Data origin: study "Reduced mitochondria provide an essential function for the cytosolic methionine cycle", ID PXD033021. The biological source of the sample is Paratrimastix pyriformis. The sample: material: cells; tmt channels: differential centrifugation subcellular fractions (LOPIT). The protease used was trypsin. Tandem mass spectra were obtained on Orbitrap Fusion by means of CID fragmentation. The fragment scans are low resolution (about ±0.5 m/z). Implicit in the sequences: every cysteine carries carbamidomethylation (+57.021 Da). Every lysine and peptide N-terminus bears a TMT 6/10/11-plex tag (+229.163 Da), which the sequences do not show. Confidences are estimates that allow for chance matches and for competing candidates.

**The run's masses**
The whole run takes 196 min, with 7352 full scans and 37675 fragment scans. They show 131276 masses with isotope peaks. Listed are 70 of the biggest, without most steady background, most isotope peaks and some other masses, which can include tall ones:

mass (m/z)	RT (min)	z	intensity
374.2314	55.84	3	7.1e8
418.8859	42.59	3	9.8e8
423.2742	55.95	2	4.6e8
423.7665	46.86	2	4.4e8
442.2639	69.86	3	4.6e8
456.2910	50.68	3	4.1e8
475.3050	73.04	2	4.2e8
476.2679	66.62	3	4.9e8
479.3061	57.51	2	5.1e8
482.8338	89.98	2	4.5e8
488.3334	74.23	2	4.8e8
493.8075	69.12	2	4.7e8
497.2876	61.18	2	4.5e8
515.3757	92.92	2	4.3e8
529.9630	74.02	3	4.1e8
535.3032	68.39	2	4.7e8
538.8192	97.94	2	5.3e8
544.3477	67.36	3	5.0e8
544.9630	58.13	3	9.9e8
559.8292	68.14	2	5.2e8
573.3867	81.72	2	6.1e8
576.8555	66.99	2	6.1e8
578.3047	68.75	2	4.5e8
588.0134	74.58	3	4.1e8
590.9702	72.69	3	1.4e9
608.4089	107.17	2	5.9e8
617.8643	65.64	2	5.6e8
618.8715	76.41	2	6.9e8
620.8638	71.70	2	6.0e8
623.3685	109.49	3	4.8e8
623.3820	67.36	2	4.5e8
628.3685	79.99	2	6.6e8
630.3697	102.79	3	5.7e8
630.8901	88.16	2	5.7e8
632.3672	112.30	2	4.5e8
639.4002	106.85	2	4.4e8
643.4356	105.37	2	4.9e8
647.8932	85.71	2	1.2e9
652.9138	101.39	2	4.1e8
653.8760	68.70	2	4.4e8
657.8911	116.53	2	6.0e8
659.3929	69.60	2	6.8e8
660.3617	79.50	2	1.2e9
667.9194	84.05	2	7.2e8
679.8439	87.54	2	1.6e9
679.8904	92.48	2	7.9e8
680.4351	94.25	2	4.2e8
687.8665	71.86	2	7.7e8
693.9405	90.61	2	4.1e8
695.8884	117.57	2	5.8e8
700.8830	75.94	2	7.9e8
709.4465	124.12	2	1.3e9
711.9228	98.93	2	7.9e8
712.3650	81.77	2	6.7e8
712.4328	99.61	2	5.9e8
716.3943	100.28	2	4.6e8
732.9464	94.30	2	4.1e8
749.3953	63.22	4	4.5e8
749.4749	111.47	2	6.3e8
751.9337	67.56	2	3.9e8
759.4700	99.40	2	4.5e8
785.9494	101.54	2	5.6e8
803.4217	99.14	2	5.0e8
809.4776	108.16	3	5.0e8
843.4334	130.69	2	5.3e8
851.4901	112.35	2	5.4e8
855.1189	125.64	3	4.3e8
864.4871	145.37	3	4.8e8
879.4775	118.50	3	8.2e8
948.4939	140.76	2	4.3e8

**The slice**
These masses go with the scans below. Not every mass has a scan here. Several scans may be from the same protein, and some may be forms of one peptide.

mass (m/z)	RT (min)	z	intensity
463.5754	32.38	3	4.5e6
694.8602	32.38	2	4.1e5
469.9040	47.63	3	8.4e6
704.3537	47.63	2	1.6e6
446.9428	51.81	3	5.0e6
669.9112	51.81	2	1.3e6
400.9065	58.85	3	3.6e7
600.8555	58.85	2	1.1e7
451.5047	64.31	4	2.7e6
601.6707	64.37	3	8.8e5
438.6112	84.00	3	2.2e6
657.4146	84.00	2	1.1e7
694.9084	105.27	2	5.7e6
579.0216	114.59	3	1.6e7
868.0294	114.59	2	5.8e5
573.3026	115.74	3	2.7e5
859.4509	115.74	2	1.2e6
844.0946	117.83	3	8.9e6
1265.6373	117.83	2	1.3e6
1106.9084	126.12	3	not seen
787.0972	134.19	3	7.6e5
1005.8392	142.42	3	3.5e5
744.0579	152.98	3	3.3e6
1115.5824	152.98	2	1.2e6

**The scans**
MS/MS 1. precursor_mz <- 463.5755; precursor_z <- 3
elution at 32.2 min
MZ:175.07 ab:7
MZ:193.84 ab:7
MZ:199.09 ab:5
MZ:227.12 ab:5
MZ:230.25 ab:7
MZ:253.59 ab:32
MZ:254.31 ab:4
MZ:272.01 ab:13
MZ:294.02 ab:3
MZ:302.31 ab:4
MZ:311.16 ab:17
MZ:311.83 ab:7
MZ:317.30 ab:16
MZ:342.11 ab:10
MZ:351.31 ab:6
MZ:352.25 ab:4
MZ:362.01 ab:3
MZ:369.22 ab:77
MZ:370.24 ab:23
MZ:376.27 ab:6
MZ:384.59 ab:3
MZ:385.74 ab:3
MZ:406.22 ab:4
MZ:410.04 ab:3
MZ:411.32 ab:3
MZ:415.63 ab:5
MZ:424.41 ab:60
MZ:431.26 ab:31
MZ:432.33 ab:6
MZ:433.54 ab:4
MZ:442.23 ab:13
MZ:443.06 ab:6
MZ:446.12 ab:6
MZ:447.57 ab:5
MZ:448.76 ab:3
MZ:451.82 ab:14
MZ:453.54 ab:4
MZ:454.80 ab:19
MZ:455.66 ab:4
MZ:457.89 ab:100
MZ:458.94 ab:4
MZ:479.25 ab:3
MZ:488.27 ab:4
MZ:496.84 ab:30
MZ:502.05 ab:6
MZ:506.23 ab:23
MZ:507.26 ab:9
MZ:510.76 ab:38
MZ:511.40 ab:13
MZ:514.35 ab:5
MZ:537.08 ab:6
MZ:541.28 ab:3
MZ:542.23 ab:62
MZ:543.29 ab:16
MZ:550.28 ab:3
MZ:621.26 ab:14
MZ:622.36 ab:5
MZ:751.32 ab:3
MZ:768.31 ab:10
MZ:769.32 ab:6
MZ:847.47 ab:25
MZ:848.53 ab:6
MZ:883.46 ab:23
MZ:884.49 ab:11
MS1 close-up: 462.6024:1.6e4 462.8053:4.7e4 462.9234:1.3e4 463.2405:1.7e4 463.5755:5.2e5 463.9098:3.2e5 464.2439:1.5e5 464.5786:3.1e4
Suggested sequence: SPQPEDHPPR, near certain
From: Long chain acyl-CoA synthetase 7 (PAPYR_4319, A0ABQ8UPX8)
What each peak is: 175.07 is y1, 253.59 is y4^2+, 272.01 is y2, 311.16 is y5^2+, 317.30 is b1, 369.22 is y3, 370.24 is y3 isotope, 424.41 is y7^2+, 442.23 is b6^2+, 457.89 is p-18^3+, 506.23 is y4, 507.26 is y4 isotope, 510.76 is b7^2+, 514.35 is a3, 542.23 is b3, 543.29 is b3 isotope, 621.26 is y5, 768.31 is b5, 769.32 is b5 isotope, 847.47 is y7, 848.53 is y7 isotope, 883.46 is b6, 884.49 is b6 isotope

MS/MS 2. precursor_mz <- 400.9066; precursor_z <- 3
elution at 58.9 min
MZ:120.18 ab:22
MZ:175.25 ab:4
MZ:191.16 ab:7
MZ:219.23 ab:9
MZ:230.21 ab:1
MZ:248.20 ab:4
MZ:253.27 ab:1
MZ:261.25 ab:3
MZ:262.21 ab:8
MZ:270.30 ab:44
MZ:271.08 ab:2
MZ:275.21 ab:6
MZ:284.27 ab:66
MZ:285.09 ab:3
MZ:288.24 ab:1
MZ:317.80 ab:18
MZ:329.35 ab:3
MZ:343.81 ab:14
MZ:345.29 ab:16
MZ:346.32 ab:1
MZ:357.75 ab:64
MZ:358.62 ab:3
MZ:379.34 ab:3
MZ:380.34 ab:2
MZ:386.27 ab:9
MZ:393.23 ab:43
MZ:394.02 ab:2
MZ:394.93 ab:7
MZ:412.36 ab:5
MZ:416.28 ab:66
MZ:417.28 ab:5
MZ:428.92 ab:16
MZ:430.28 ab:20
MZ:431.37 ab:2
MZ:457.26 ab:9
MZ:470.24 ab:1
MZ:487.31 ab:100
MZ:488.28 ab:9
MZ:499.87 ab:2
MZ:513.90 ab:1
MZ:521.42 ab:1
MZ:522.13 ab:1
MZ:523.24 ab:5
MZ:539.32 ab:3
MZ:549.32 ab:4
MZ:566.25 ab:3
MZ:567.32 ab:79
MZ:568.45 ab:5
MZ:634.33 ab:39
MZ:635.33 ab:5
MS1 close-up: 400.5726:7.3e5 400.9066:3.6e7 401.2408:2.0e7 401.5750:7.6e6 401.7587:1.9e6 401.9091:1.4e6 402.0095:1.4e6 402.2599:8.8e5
Suggested sequence: VTHFAAGIR, near certain
From: Long chain acyl-CoA synthetase 7 (PAPYR_4319, A0ABQ8UPX8)
What each peak is: 120.18 is immonium F, 175.25 is y1, 284.27 is b3^2+, 288.24 is y2, 317.80 is y6^2+, 329.35 is b1, 345.29 is y3, 357.75 is b4^2+, 386.27 is y7^2+, 393.23 is b5^2+, 412.36 is b2-18, 416.28 is y4, 417.28 is y4 isotope, 428.92 is b6^2+, 430.28 is b2, 431.37 is b2 isotope, 457.26 is b7^2+, 487.31 is y5, 488.28 is y5 isotope, 539.32 is a3, 549.32 is b3-18, 567.32 is b3, 568.45 is b3 isotope, 634.33 is y6, 635.33 is y6 isotope

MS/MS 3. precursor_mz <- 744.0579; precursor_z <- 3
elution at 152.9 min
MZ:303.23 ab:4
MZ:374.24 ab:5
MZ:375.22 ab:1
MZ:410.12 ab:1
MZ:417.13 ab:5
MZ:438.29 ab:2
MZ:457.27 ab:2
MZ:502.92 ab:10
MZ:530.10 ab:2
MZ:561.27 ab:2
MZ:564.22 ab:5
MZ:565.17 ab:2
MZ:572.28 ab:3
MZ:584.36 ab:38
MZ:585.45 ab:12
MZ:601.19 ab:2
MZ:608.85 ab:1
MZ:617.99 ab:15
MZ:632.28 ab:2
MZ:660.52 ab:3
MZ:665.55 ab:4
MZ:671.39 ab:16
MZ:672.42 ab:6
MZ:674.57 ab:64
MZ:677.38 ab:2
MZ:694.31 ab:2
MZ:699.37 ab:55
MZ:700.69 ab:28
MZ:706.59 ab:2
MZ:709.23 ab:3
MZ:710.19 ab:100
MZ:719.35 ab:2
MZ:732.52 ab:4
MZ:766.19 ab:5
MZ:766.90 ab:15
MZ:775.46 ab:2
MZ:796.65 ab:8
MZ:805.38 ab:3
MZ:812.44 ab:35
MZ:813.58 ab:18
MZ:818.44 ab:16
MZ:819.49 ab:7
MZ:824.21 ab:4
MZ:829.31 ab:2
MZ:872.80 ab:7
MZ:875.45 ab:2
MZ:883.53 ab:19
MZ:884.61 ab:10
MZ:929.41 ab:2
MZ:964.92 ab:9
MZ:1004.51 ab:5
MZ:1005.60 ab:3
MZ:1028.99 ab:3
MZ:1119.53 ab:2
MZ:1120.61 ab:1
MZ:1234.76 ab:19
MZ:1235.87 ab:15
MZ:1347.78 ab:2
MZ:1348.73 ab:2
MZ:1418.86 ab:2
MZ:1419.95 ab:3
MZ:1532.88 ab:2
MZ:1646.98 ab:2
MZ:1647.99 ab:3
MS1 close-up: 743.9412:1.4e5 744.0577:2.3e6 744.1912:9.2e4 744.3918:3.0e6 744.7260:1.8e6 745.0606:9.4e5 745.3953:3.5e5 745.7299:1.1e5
Suggested sequence: GGLDVFGEDDLALDPLAQR, near certain
From: F-box domain-containing protein (PAPYR_4263, A0ABQ8UM63)
What each peak is: 303.23 is y2, 374.24 is y3, 375.22 is y3 isotope, 457.27 is b3, 502.92 is b8^2+, 572.28 is b4, 584.36 is y5, 585.45 is y5 isotope, 617.99 is b10^2+, 665.55 is b11-18^2+, 671.39 is b5, 672.42 is b5 isotope, 674.57 is b11^2+, 699.37 is y6, 700.69 is b12-18^2+, 710.19 is b12^2+, 812.44 is y7, 813.58 is y7 isotope, 818.44 is b6, 819.49 is b6 isotope, 824.21 is b14^2+, 875.45 is b7, 883.53 is y8, 884.61 is y8 isotope, 964.92 is b17^2+, 1004.51 is b8, 1005.60 is b8 isotope, 1028.99 is b18^2+, 1119.53 is b9, 1120.61 is b9 isotope, 1234.76 is b10, 1235.87 is b10 isotope

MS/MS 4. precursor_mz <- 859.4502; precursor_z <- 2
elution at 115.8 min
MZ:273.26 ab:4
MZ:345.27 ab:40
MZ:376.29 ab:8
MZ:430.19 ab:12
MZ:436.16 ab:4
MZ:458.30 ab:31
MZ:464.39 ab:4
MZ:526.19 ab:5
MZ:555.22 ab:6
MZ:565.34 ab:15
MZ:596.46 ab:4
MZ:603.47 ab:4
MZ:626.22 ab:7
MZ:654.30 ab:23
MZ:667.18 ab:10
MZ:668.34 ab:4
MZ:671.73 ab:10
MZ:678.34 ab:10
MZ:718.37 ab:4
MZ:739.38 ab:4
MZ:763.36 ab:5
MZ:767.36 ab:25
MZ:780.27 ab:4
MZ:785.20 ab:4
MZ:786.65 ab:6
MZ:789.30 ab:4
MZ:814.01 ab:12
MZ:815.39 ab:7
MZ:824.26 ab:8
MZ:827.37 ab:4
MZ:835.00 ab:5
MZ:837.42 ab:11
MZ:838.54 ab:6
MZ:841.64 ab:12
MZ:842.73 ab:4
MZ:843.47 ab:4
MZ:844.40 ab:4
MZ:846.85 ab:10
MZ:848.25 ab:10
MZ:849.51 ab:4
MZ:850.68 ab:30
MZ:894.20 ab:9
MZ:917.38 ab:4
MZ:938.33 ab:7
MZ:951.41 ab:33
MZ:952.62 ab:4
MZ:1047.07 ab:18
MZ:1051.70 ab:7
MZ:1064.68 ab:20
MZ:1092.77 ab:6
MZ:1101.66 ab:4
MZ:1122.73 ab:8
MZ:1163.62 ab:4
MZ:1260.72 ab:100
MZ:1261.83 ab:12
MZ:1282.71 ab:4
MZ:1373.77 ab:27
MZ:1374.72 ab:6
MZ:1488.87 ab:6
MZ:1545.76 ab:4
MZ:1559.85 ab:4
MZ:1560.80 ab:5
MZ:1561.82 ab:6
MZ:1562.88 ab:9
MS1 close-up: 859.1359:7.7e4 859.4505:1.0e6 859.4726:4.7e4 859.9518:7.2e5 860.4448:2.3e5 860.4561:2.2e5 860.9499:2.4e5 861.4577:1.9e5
Suggested sequence: DLPVIGNLACTCR, near certain
From: F-box domain-containing protein (PAPYR_4263, A0ABQ8UM63)
What each peak is: 345.27 is b1, 430.19 is a2, 436.16 is y3, 458.30 is b2, 555.22 is b3, 596.46 is y4, 654.30 is b4, 667.18 is y5, 668.34 is y5 isotope, 678.34 is y12-18^2+, 739.38 is a5, 763.36 is y6-17, 767.36 is b5, 780.27 is y6, 850.68 is p-18^2+, 894.20 is y7, 951.41 is y8, 1051.70 is b8, 1064.68 is y9, 1122.73 is b9, 1163.62 is y10, 1260.72 is y11, 1261.83 is y11 isotope, 1282.71 is b10, 1373.77 is y12, 1374.72 is y12 isotope

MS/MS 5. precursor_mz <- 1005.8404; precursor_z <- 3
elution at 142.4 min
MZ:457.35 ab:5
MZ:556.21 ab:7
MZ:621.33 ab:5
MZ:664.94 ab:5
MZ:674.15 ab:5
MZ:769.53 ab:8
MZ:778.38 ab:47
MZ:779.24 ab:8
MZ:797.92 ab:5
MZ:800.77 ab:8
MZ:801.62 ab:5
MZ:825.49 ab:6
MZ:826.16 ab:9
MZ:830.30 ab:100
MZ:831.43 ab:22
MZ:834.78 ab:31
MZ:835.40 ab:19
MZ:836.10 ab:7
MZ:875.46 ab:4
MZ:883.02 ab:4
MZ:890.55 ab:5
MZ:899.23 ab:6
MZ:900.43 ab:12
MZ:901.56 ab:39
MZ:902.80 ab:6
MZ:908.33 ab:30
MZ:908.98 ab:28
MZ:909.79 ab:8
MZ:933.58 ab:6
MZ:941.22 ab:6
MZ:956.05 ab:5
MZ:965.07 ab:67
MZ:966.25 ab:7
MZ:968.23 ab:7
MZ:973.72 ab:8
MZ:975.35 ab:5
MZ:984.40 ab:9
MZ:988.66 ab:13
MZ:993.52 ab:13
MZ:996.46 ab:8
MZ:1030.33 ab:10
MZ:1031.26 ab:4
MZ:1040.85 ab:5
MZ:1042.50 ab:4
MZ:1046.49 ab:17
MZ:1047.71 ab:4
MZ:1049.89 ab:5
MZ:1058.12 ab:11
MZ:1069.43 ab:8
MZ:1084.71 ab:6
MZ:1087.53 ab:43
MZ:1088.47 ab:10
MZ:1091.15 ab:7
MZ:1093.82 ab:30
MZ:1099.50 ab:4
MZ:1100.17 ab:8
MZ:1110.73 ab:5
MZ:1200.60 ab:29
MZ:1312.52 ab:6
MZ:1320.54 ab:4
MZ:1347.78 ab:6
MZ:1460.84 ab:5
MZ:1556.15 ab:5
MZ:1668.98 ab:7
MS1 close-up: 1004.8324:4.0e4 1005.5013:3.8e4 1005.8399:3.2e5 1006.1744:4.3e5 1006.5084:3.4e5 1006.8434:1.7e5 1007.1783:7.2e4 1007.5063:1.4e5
Suggested sequence: NLVFGDGNPNAQVLFIGEAPGEQEDR, very likely
From: Type-4 uracil-DNA glycosylase (PAPYR_8726, A0ABQ8UA58)
What each peak is: 457.35 is b2, 556.21 is b3, 769.53 is b13-18^2+, 778.38 is b13^2+, 826.16 is b14-18^2+, 830.30 is y7, 831.43 is y7 isotope, 834.78 is b14^2+, 875.46 is b6, 901.56 is y8, 908.33 is b15^2+, 956.05 is b16-18^2+, 965.07 is b16^2+, 984.40 is b17-18^2+, 993.52 is b17^2+, 1030.33 is y9, 1031.26 is y9 isotope, 1042.50 is y19^2+, 1046.49 is b8, 1058.12 is b18^2+, 1069.43 is y10-18, 1084.71 is b19-18^2+, 1087.53 is y10, 1088.47 is y10 isotope, 1093.82 is b19^2+, 1200.60 is y11, 1347.78 is y12, 1460.84 is y13, 1668.98 is b14

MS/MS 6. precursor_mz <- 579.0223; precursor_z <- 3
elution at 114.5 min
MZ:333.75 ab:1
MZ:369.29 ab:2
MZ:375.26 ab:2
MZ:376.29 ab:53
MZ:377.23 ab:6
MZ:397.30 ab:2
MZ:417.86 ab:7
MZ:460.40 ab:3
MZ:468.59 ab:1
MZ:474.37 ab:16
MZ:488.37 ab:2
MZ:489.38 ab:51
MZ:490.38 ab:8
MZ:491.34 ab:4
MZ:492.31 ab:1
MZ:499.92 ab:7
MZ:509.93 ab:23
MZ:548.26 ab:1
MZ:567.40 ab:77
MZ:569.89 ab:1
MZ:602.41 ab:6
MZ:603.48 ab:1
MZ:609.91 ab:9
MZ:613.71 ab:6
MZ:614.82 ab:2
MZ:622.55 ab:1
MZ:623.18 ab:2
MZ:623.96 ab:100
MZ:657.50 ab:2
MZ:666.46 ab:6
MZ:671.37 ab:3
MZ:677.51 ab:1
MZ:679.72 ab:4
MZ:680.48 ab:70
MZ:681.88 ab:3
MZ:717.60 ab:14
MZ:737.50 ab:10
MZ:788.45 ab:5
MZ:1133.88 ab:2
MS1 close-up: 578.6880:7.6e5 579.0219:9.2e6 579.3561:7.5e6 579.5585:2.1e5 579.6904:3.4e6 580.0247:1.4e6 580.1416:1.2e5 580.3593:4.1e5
Suggested sequence: RGDIYIAN[Deamidated]ILK, near certain
From: Type-4 uracil-DNA glycosylase (PAPYR_8726, A0ABQ8UA58)
What each peak is: 376.29 is y1, 377.23 is y1 isotope, 417.86 is b5^2+, 474.37 is b6^2+, 489.38 is y2, 490.38 is y2 isotope, 509.93 is b7^2+, 567.40 is b8^2+, 602.41 is y3, 603.48 is y3 isotope, 623.96 is b9^2+, 666.46 is y10-18^2+, 671.37 is b4, 680.48 is b10^2+, 717.60 is y4, 788.45 is y5

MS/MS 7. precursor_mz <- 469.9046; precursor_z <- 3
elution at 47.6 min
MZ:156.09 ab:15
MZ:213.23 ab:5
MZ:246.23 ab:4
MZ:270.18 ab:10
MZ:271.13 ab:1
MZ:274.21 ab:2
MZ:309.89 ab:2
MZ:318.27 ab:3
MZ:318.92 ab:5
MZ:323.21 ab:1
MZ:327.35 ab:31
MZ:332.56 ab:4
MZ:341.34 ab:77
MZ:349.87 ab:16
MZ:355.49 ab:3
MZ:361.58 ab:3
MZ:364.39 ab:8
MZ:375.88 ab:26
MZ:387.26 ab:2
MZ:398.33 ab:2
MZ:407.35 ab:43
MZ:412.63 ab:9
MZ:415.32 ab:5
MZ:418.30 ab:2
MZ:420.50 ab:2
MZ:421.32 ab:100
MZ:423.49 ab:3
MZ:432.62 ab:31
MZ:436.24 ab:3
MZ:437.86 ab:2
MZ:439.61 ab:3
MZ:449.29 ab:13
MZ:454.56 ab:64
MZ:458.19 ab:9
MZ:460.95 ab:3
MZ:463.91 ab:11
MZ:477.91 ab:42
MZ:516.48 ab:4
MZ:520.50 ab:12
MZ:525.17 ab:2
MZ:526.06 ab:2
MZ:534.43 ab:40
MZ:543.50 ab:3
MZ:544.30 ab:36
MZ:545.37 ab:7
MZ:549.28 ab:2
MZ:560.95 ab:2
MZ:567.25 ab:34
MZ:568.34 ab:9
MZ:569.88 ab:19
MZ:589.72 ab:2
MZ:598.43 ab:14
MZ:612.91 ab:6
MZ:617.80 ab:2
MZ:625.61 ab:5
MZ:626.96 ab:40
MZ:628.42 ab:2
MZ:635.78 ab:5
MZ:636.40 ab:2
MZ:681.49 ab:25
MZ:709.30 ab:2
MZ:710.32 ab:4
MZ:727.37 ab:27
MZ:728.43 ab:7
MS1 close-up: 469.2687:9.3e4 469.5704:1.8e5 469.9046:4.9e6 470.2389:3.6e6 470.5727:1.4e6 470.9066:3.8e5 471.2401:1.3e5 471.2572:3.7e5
Suggested sequence: ANEHCLLAGGH, near certain
From: Long chain acyl-CoA synthetase 7 (PAPYR_4319, A0ABQ8UPX8)
What each peak is: 156.09 is y1, 213.23 is y2, 270.18 is y3, 341.34 is y4, 364.39 is y7^2+, 398.33 is b2-17, 415.32 is b2, 421.32 is b5^2+, 432.62 is y8^2+, 463.91 is p-18^3+, 477.91 is b6^2+, 534.43 is b7^2+, 544.30 is b3, 545.37 is b3 isotope, 567.25 is y6, 568.34 is y6 isotope, 569.88 is b8^2+, 598.43 is b9^2+, 626.96 is b10^2+, 681.49 is b4, 727.37 is y7, 728.43 is y7 isotope

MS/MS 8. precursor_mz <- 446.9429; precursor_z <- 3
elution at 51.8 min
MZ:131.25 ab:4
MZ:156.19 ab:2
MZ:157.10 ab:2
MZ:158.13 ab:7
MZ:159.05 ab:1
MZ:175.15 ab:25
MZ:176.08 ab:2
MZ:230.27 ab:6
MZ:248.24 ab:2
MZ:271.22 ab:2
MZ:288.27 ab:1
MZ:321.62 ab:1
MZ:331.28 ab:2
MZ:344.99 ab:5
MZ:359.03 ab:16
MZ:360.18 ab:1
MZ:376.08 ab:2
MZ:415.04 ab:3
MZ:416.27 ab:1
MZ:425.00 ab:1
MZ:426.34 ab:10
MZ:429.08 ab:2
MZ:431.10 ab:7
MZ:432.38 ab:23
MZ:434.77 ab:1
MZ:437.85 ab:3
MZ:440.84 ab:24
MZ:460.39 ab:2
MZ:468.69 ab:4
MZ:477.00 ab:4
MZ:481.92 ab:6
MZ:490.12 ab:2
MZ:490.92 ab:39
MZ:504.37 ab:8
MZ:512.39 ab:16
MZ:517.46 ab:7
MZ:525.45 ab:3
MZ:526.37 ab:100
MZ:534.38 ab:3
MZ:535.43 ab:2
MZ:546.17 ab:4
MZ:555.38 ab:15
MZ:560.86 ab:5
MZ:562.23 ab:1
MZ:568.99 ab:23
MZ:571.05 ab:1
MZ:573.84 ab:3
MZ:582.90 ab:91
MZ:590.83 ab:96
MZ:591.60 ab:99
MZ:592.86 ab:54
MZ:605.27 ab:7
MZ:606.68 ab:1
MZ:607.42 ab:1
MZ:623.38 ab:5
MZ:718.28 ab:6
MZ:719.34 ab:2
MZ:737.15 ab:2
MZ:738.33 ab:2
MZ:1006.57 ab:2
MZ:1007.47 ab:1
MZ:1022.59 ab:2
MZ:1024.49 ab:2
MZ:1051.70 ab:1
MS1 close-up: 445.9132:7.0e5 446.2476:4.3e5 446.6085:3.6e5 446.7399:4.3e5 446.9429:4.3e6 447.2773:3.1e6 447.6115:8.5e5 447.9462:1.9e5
Suggested sequence: EKYTALR, near certain
From: Long chain acyl-CoA synthetase 7 (PAPYR_4319, A0ABQ8UPX8)
What each peak is: 175.15 is y1, 331.28 is a1, 359.03 is b1 or y3, 460.39 is y4, 490.92 is y6^2+ or b4^2+, 526.37 is b5^2+, 573.84 is b6-18^2+, 582.90 is b6^2+, 605.27 is y5-18, 623.38 is y5

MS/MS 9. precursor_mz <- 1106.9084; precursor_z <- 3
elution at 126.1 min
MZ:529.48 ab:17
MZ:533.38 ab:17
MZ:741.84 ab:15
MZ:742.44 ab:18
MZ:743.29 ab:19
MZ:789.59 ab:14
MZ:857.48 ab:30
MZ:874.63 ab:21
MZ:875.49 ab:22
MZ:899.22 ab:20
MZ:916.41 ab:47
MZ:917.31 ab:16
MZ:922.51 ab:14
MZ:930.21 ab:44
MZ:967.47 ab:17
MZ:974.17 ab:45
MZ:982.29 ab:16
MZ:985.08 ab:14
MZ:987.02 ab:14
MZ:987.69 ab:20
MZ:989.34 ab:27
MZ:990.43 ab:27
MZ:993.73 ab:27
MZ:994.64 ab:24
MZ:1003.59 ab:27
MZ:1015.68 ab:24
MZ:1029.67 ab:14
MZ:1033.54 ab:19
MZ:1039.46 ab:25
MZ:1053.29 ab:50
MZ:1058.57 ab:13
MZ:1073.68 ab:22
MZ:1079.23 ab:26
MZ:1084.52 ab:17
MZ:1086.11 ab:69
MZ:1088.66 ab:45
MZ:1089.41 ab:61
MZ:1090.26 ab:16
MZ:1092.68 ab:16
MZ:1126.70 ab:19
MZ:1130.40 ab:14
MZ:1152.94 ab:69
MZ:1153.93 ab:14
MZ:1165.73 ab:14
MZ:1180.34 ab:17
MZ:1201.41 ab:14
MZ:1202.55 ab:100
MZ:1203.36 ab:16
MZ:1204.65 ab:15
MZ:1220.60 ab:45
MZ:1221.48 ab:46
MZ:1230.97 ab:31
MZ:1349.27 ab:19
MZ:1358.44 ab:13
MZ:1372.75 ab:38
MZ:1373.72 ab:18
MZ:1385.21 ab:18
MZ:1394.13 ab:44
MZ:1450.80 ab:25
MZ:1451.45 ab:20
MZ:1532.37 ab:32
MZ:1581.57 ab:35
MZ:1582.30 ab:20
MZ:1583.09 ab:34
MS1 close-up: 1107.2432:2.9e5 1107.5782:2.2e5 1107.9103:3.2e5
Suggested sequence: TVVVMDDNPGDKEFVAQVGPSAALYTH, near certain
From: Long chain acyl-CoA synthetase 7 (PAPYR_4319, A0ABQ8UPX8)
What each peak is: 529.48 is b3, 533.38 is y4, 874.63 is b6, 916.41 is y9, 917.31 is y9 isotope, 930.21 is b13^2+, 974.17 is y16^2+, 989.34 is b7, 1003.59 is b14^2+, 1015.68 is y10, 1053.29 is b15^2+, 1088.66 is b16^2+, 1152.94 is b17^2+, 1165.73 is y20^2+, 1202.55 is b18^2+, 1230.97 is b19^2+, 1349.27 is b22-18^2+, 1358.44 is b22^2+, 1372.75 is b11, 1373.72 is b11 isotope, 1394.13 is b23^2+, 1582.30 is b26^2+

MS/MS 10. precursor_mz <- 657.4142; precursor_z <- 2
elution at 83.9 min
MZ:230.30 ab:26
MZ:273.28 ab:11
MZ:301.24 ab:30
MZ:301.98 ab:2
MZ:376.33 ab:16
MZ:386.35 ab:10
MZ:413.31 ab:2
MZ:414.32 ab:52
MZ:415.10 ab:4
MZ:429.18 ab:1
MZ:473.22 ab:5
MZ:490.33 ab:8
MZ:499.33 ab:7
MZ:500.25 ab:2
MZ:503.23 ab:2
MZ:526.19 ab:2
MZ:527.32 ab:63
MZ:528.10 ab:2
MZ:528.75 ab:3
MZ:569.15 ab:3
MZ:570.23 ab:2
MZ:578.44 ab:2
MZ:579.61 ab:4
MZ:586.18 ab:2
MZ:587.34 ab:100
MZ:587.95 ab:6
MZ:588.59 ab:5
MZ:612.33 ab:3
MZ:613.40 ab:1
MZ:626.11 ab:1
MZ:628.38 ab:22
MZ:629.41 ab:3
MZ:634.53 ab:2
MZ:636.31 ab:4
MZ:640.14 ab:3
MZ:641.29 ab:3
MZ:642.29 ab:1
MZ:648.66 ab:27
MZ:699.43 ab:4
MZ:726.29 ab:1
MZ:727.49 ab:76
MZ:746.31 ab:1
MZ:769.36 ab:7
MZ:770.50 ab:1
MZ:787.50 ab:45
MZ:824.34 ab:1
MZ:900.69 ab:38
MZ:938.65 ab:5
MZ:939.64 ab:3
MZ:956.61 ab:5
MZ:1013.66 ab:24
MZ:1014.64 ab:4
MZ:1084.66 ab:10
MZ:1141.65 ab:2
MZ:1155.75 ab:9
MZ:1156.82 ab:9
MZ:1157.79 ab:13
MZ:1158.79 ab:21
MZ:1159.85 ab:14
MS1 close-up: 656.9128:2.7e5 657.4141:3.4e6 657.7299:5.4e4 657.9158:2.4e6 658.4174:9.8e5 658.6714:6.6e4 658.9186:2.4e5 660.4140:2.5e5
Suggested sequence: ALLEAPNK, near certain
From: Protein transport protein SEC23 (PAPYR_9636, A0ABQ8UF08)
What each peak is: 273.28 is a1, 301.24 is b1, 376.33 is y1, 386.35 is a2, 414.32 is b2, 473.22 is y2-17, 490.33 is y2, 499.33 is a3, 527.32 is b3, 587.34 is y3, 628.38 is a4, 648.66 is p-18^2+, 699.43 is a5, 727.49 is b5, 787.50 is y5, 900.69 is y6, 938.65 is b7, 939.64 is b7 isotope, 1013.66 is y7, 1014.64 is y7 isotope

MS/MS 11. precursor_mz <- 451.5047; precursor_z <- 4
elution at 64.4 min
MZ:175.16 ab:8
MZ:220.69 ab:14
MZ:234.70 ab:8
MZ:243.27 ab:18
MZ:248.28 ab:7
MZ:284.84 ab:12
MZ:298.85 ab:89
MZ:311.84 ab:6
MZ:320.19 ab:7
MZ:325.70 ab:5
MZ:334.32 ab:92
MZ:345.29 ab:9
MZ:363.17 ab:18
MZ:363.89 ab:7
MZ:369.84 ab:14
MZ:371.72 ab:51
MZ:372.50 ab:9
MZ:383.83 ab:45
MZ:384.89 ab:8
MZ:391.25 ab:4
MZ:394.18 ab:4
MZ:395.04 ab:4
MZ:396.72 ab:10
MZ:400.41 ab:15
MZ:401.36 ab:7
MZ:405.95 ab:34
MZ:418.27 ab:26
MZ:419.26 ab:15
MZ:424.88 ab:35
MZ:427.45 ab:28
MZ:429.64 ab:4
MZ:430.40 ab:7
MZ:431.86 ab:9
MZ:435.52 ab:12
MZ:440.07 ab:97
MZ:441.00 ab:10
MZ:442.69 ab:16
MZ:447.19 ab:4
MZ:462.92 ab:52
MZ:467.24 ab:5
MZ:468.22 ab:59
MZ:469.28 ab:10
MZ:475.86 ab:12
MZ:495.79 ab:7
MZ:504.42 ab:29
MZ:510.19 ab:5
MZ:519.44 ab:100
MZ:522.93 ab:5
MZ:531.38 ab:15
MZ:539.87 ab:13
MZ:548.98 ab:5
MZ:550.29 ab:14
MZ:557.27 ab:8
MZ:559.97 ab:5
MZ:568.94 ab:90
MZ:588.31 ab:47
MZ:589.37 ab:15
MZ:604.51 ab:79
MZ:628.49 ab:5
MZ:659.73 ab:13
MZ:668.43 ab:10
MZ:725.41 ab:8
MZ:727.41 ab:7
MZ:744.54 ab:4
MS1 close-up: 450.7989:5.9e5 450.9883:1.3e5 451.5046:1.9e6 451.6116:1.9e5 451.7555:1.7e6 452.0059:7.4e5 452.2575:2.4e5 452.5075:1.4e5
Suggested sequence: THQAVLAGAHGIWGR, near certain
From: Long chain acyl-CoA synthetase 7 (PAPYR_4319, A0ABQ8UPX8)
What each peak is: 175.16 is y1, 234.70 is b2^2+, 298.85 is b3^2+, 334.32 is b4^2+, 363.17 is y6^2+, 383.83 is b5^2+, 405.95 is b10^3+, 418.27 is y3, 427.45 is y8^2+, 462.92 is y9^2+, 468.22 is b2, 469.28 is b2 isotope, 475.86 is b7^2+, 504.42 is b8^2+, 519.44 is y10^2+, 531.38 is y4, 539.87 is b9^2+, 568.94 is y11^2+, 588.31 is y5, 589.37 is y5 isotope, 604.51 is y12^2+, 668.43 is y13^2+, 725.41 is y6

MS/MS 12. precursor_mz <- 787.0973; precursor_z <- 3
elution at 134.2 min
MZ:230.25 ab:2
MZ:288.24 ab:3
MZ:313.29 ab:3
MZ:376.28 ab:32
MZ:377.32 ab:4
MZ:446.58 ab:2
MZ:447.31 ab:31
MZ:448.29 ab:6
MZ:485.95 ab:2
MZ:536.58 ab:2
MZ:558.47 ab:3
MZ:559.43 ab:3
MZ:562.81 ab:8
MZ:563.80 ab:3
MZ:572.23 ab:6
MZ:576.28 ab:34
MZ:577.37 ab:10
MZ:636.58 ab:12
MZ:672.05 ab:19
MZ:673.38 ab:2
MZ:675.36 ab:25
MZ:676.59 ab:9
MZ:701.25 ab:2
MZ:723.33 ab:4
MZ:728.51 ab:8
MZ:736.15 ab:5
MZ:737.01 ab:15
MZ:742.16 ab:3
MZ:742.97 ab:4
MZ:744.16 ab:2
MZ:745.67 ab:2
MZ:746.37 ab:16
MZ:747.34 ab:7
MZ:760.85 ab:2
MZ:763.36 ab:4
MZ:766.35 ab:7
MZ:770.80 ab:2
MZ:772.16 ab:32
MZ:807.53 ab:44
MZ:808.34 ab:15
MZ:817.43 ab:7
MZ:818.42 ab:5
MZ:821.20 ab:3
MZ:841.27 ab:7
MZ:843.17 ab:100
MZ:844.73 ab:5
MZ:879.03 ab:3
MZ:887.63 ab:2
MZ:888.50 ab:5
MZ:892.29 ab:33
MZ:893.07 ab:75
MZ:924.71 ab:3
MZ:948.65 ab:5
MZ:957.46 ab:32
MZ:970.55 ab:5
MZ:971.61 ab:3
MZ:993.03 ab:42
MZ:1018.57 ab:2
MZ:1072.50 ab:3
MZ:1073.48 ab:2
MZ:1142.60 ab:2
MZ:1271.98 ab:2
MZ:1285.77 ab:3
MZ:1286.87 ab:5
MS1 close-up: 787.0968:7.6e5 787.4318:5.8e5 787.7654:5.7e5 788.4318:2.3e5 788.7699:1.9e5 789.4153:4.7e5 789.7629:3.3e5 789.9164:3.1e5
Suggested sequence: AVEAAAVETAEAEAAAVEAK, near certain
From: RWD domain-containing protein (PAPYR_2756, A0ABQ8UR28)
What each peak is: 376.28 is y1, 377.32 is y1 isotope, 447.31 is y2, 448.29 is y2 isotope, 576.28 is y3, 577.37 is y3 isotope, 636.58 is b11^2+, 672.05 is b12^2+, 675.36 is y4, 746.37 is y5, 747.34 is y5 isotope, 772.16 is b14^2+, 807.53 is b15^2+, 817.43 is y6, 818.42 is y6 isotope, 843.17 is b16^2+, 888.50 is y7, 892.29 is b17^2+, 957.46 is b18^2+, 970.55 is b8, 971.61 is b8 isotope, 1142.60 is b10

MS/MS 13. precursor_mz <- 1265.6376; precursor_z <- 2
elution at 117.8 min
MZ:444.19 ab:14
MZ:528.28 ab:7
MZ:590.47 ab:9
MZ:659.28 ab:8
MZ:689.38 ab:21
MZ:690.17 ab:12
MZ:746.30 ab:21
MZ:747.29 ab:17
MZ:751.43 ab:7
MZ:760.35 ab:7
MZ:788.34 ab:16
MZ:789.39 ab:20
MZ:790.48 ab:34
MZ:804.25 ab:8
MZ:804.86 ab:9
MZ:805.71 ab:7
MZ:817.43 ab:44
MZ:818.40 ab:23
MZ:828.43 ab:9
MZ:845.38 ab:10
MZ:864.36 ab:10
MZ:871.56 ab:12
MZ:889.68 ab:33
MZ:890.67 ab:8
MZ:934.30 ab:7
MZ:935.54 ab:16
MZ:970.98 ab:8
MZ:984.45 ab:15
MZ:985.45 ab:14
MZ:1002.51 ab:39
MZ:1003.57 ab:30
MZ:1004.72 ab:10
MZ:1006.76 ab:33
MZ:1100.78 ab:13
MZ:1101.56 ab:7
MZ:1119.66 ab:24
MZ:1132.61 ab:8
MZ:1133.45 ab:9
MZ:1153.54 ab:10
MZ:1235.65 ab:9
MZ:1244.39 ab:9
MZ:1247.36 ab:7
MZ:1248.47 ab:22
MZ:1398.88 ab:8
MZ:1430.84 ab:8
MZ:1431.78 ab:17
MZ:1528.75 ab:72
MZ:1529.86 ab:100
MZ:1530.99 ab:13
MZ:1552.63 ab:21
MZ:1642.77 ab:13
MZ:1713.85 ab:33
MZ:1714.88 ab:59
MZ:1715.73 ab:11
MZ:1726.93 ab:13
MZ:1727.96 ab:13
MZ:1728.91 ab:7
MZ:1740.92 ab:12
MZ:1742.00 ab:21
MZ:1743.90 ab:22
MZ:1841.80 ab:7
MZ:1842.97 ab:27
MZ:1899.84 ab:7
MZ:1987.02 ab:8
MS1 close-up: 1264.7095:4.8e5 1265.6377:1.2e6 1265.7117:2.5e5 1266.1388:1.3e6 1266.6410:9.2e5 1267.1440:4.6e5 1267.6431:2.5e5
Suggested sequence: VDTSGGAPGENYFSDDVTLK, near certain
From: Protein transport protein SEC23 (PAPYR_9636, A0ABQ8UF08)
What each peak is: 444.19 is b2, 528.28 is b3-17, 590.47 is y3, 689.38 is b5 or y4, 746.30 is b6, 789.39 is a7, 804.25 is y5, 817.43 is b7, 818.40 is b7 isotope, 1006.76 is y7, 1100.78 is b10, 1153.54 is y8, 1430.84 is y10, 1713.85 is y13, 1726.93 is b15, 1727.96 is b15 isotope, 1841.80 is b16

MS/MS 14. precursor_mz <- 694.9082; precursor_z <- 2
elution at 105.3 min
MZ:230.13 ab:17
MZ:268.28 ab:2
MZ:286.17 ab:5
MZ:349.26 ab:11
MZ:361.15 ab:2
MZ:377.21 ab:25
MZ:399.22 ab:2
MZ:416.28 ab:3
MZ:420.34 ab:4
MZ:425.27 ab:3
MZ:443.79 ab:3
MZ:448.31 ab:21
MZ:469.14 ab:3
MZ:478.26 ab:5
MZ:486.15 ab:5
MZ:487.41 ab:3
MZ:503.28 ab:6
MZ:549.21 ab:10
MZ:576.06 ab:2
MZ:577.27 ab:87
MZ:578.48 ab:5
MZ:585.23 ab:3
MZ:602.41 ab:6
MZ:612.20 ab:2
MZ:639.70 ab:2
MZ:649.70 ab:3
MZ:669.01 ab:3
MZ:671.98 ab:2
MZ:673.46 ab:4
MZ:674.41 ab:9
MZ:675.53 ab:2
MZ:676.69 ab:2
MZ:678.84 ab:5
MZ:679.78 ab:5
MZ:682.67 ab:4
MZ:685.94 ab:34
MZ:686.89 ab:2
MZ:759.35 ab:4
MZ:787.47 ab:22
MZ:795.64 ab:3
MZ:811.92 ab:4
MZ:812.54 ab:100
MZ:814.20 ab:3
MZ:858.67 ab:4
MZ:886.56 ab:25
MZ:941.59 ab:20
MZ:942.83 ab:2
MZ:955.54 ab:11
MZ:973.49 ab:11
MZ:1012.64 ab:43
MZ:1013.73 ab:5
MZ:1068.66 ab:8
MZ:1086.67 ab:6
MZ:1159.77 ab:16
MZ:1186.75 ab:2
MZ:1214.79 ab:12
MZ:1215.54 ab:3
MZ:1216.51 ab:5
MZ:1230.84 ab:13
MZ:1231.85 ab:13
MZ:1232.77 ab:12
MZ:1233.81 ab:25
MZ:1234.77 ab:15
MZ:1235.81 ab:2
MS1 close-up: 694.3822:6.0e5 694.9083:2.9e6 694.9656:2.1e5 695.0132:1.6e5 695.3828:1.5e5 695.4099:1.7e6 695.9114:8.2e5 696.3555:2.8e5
Suggested sequence: FAEPIVSLQR, near certain
From: F-box domain-containing protein (PAPYR_4263, A0ABQ8UM63)
What each peak is: 286.17 is y2-17, 349.26 is a1, 377.21 is b1, 399.22 is y3-17, 416.28 is y3, 420.34 is a2, 448.31 is b2, 503.28 is y4, 549.21 is a3, 577.27 is b3, 602.41 is y5, 674.41 is b4, 675.53 is b4 isotope, 685.94 is p-18^2+, 787.47 is b5, 812.54 is y7, 886.56 is b6, 941.59 is y8, 955.54 is b7-18, 973.49 is b7, 1012.64 is y9, 1013.73 is y9 isotope, 1068.66 is b8-18, 1086.67 is b8, 1186.75 is a9, 1214.79 is b9

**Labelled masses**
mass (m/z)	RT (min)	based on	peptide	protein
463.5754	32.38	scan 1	SPQPEDHPPR	Long chain acyl-CoA synthetase 7 (A0ABQ8UPX8)
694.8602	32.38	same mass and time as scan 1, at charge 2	SPQPEDHPPR	Long chain acyl-CoA synthetase 7 (A0ABQ8UPX8)
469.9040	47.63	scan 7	ANEHCLLAGGH	Long chain acyl-CoA synthetase 7 (A0ABQ8UPX8)
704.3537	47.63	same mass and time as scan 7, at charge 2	ANEHCLLAGGH	Long chain acyl-CoA synthetase 7 (A0ABQ8UPX8)
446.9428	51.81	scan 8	EKYTALR	Long chain acyl-CoA synthetase 7 (A0ABQ8UPX8)
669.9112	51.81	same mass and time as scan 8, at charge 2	EKYTALR	Long chain acyl-CoA synthetase 7 (A0ABQ8UPX8)
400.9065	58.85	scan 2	VTHFAAGIR	Long chain acyl-CoA synthetase 7 (A0ABQ8UPX8)
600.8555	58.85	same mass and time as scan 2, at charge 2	VTHFAAGIR	Long chain acyl-CoA synthetase 7 (A0ABQ8UPX8)
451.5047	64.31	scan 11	THQAVLAGAHGIWGR	Long chain acyl-CoA synthetase 7 (A0ABQ8UPX8)
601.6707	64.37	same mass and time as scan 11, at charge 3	THQAVLAGAHGIWGR	Long chain acyl-CoA synthetase 7 (A0ABQ8UPX8)
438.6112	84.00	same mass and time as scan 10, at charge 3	ALLEAPNK	Protein transport protein SEC23 (A0ABQ8UF08)
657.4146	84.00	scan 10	ALLEAPNK	Protein transport protein SEC23 (A0ABQ8UF08)
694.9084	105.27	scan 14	FAEPIVSLQR	F-box domain-containing protein (A0ABQ8UM63)
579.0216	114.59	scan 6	RGDIYIAN[Deamidated]ILK	Type-4 uracil-DNA glycosylase (A0ABQ8UA58)
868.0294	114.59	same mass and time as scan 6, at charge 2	RGDIYIAN[Deamidated]ILK	Type-4 uracil-DNA glycosylase (A0ABQ8UA58)
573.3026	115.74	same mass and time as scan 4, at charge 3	DLPVIGNLACTCR	F-box domain-containing protein (A0ABQ8UM63)
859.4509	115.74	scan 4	DLPVIGNLACTCR	F-box domain-containing protein (A0ABQ8UM63)
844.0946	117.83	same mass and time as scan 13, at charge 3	VDTSGGAPGENYFSDDVTLK	Protein transport protein SEC23 (A0ABQ8UF08)
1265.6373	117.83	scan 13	VDTSGGAPGENYFSDDVTLK	Protein transport protein SEC23 (A0ABQ8UF08)
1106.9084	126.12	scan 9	TVVVMDDNPGDKEFVAQVGPSAALYTH	Long chain acyl-CoA synthetase 7 (A0ABQ8UPX8)
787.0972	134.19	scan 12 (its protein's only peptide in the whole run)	AVEAAAVETAEAEAAAVEAK	RWD domain-containing protein (A0ABQ8UR28) (rests on one peptide)
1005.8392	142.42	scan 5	NLVFGDGNPNAQVLFIGEAPGEQEDR	Type-4 uracil-DNA glycosylase (A0ABQ8UA58)
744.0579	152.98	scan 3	GGLDVFGEDDLALDPLAQR	F-box domain-containing protein (A0ABQ8UM63)
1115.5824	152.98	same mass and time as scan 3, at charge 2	GGLDVFGEDDLALDPLAQR	F-box domain-containing protein (A0ABQ8UM63)

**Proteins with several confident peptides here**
- Scans 1, 2, 7, 8, 9 and 11: 6 peptides of Long chain acyl-CoA synthetase 7 (PAPYR_4319, A0ABQ8UPX8). These scans cover residues 125-133, 206-239, 251-260, 327-341 and 364-374 of its 619 residues.
- Scans 3, 4 and 14: 3 peptides of F-box domain-containing protein (PAPYR_4263, A0ABQ8UM63). These scans cover residues 89-101, 385-403 and 460-469 of its 631 residues.
- Scans 5 and 6: 2 peptides of Type-4 uracil-DNA glycosylase (PAPYR_8726, A0ABQ8UA58). These scans cover residues 90-115 and 139-149 of its 432 residues.
- Scans 10 and 13: 2 peptides of Protein transport protein SEC23 (PAPYR_9636, A0ABQ8UF08). These scans cover residues 615-622 and 664-683 of its 697 residues.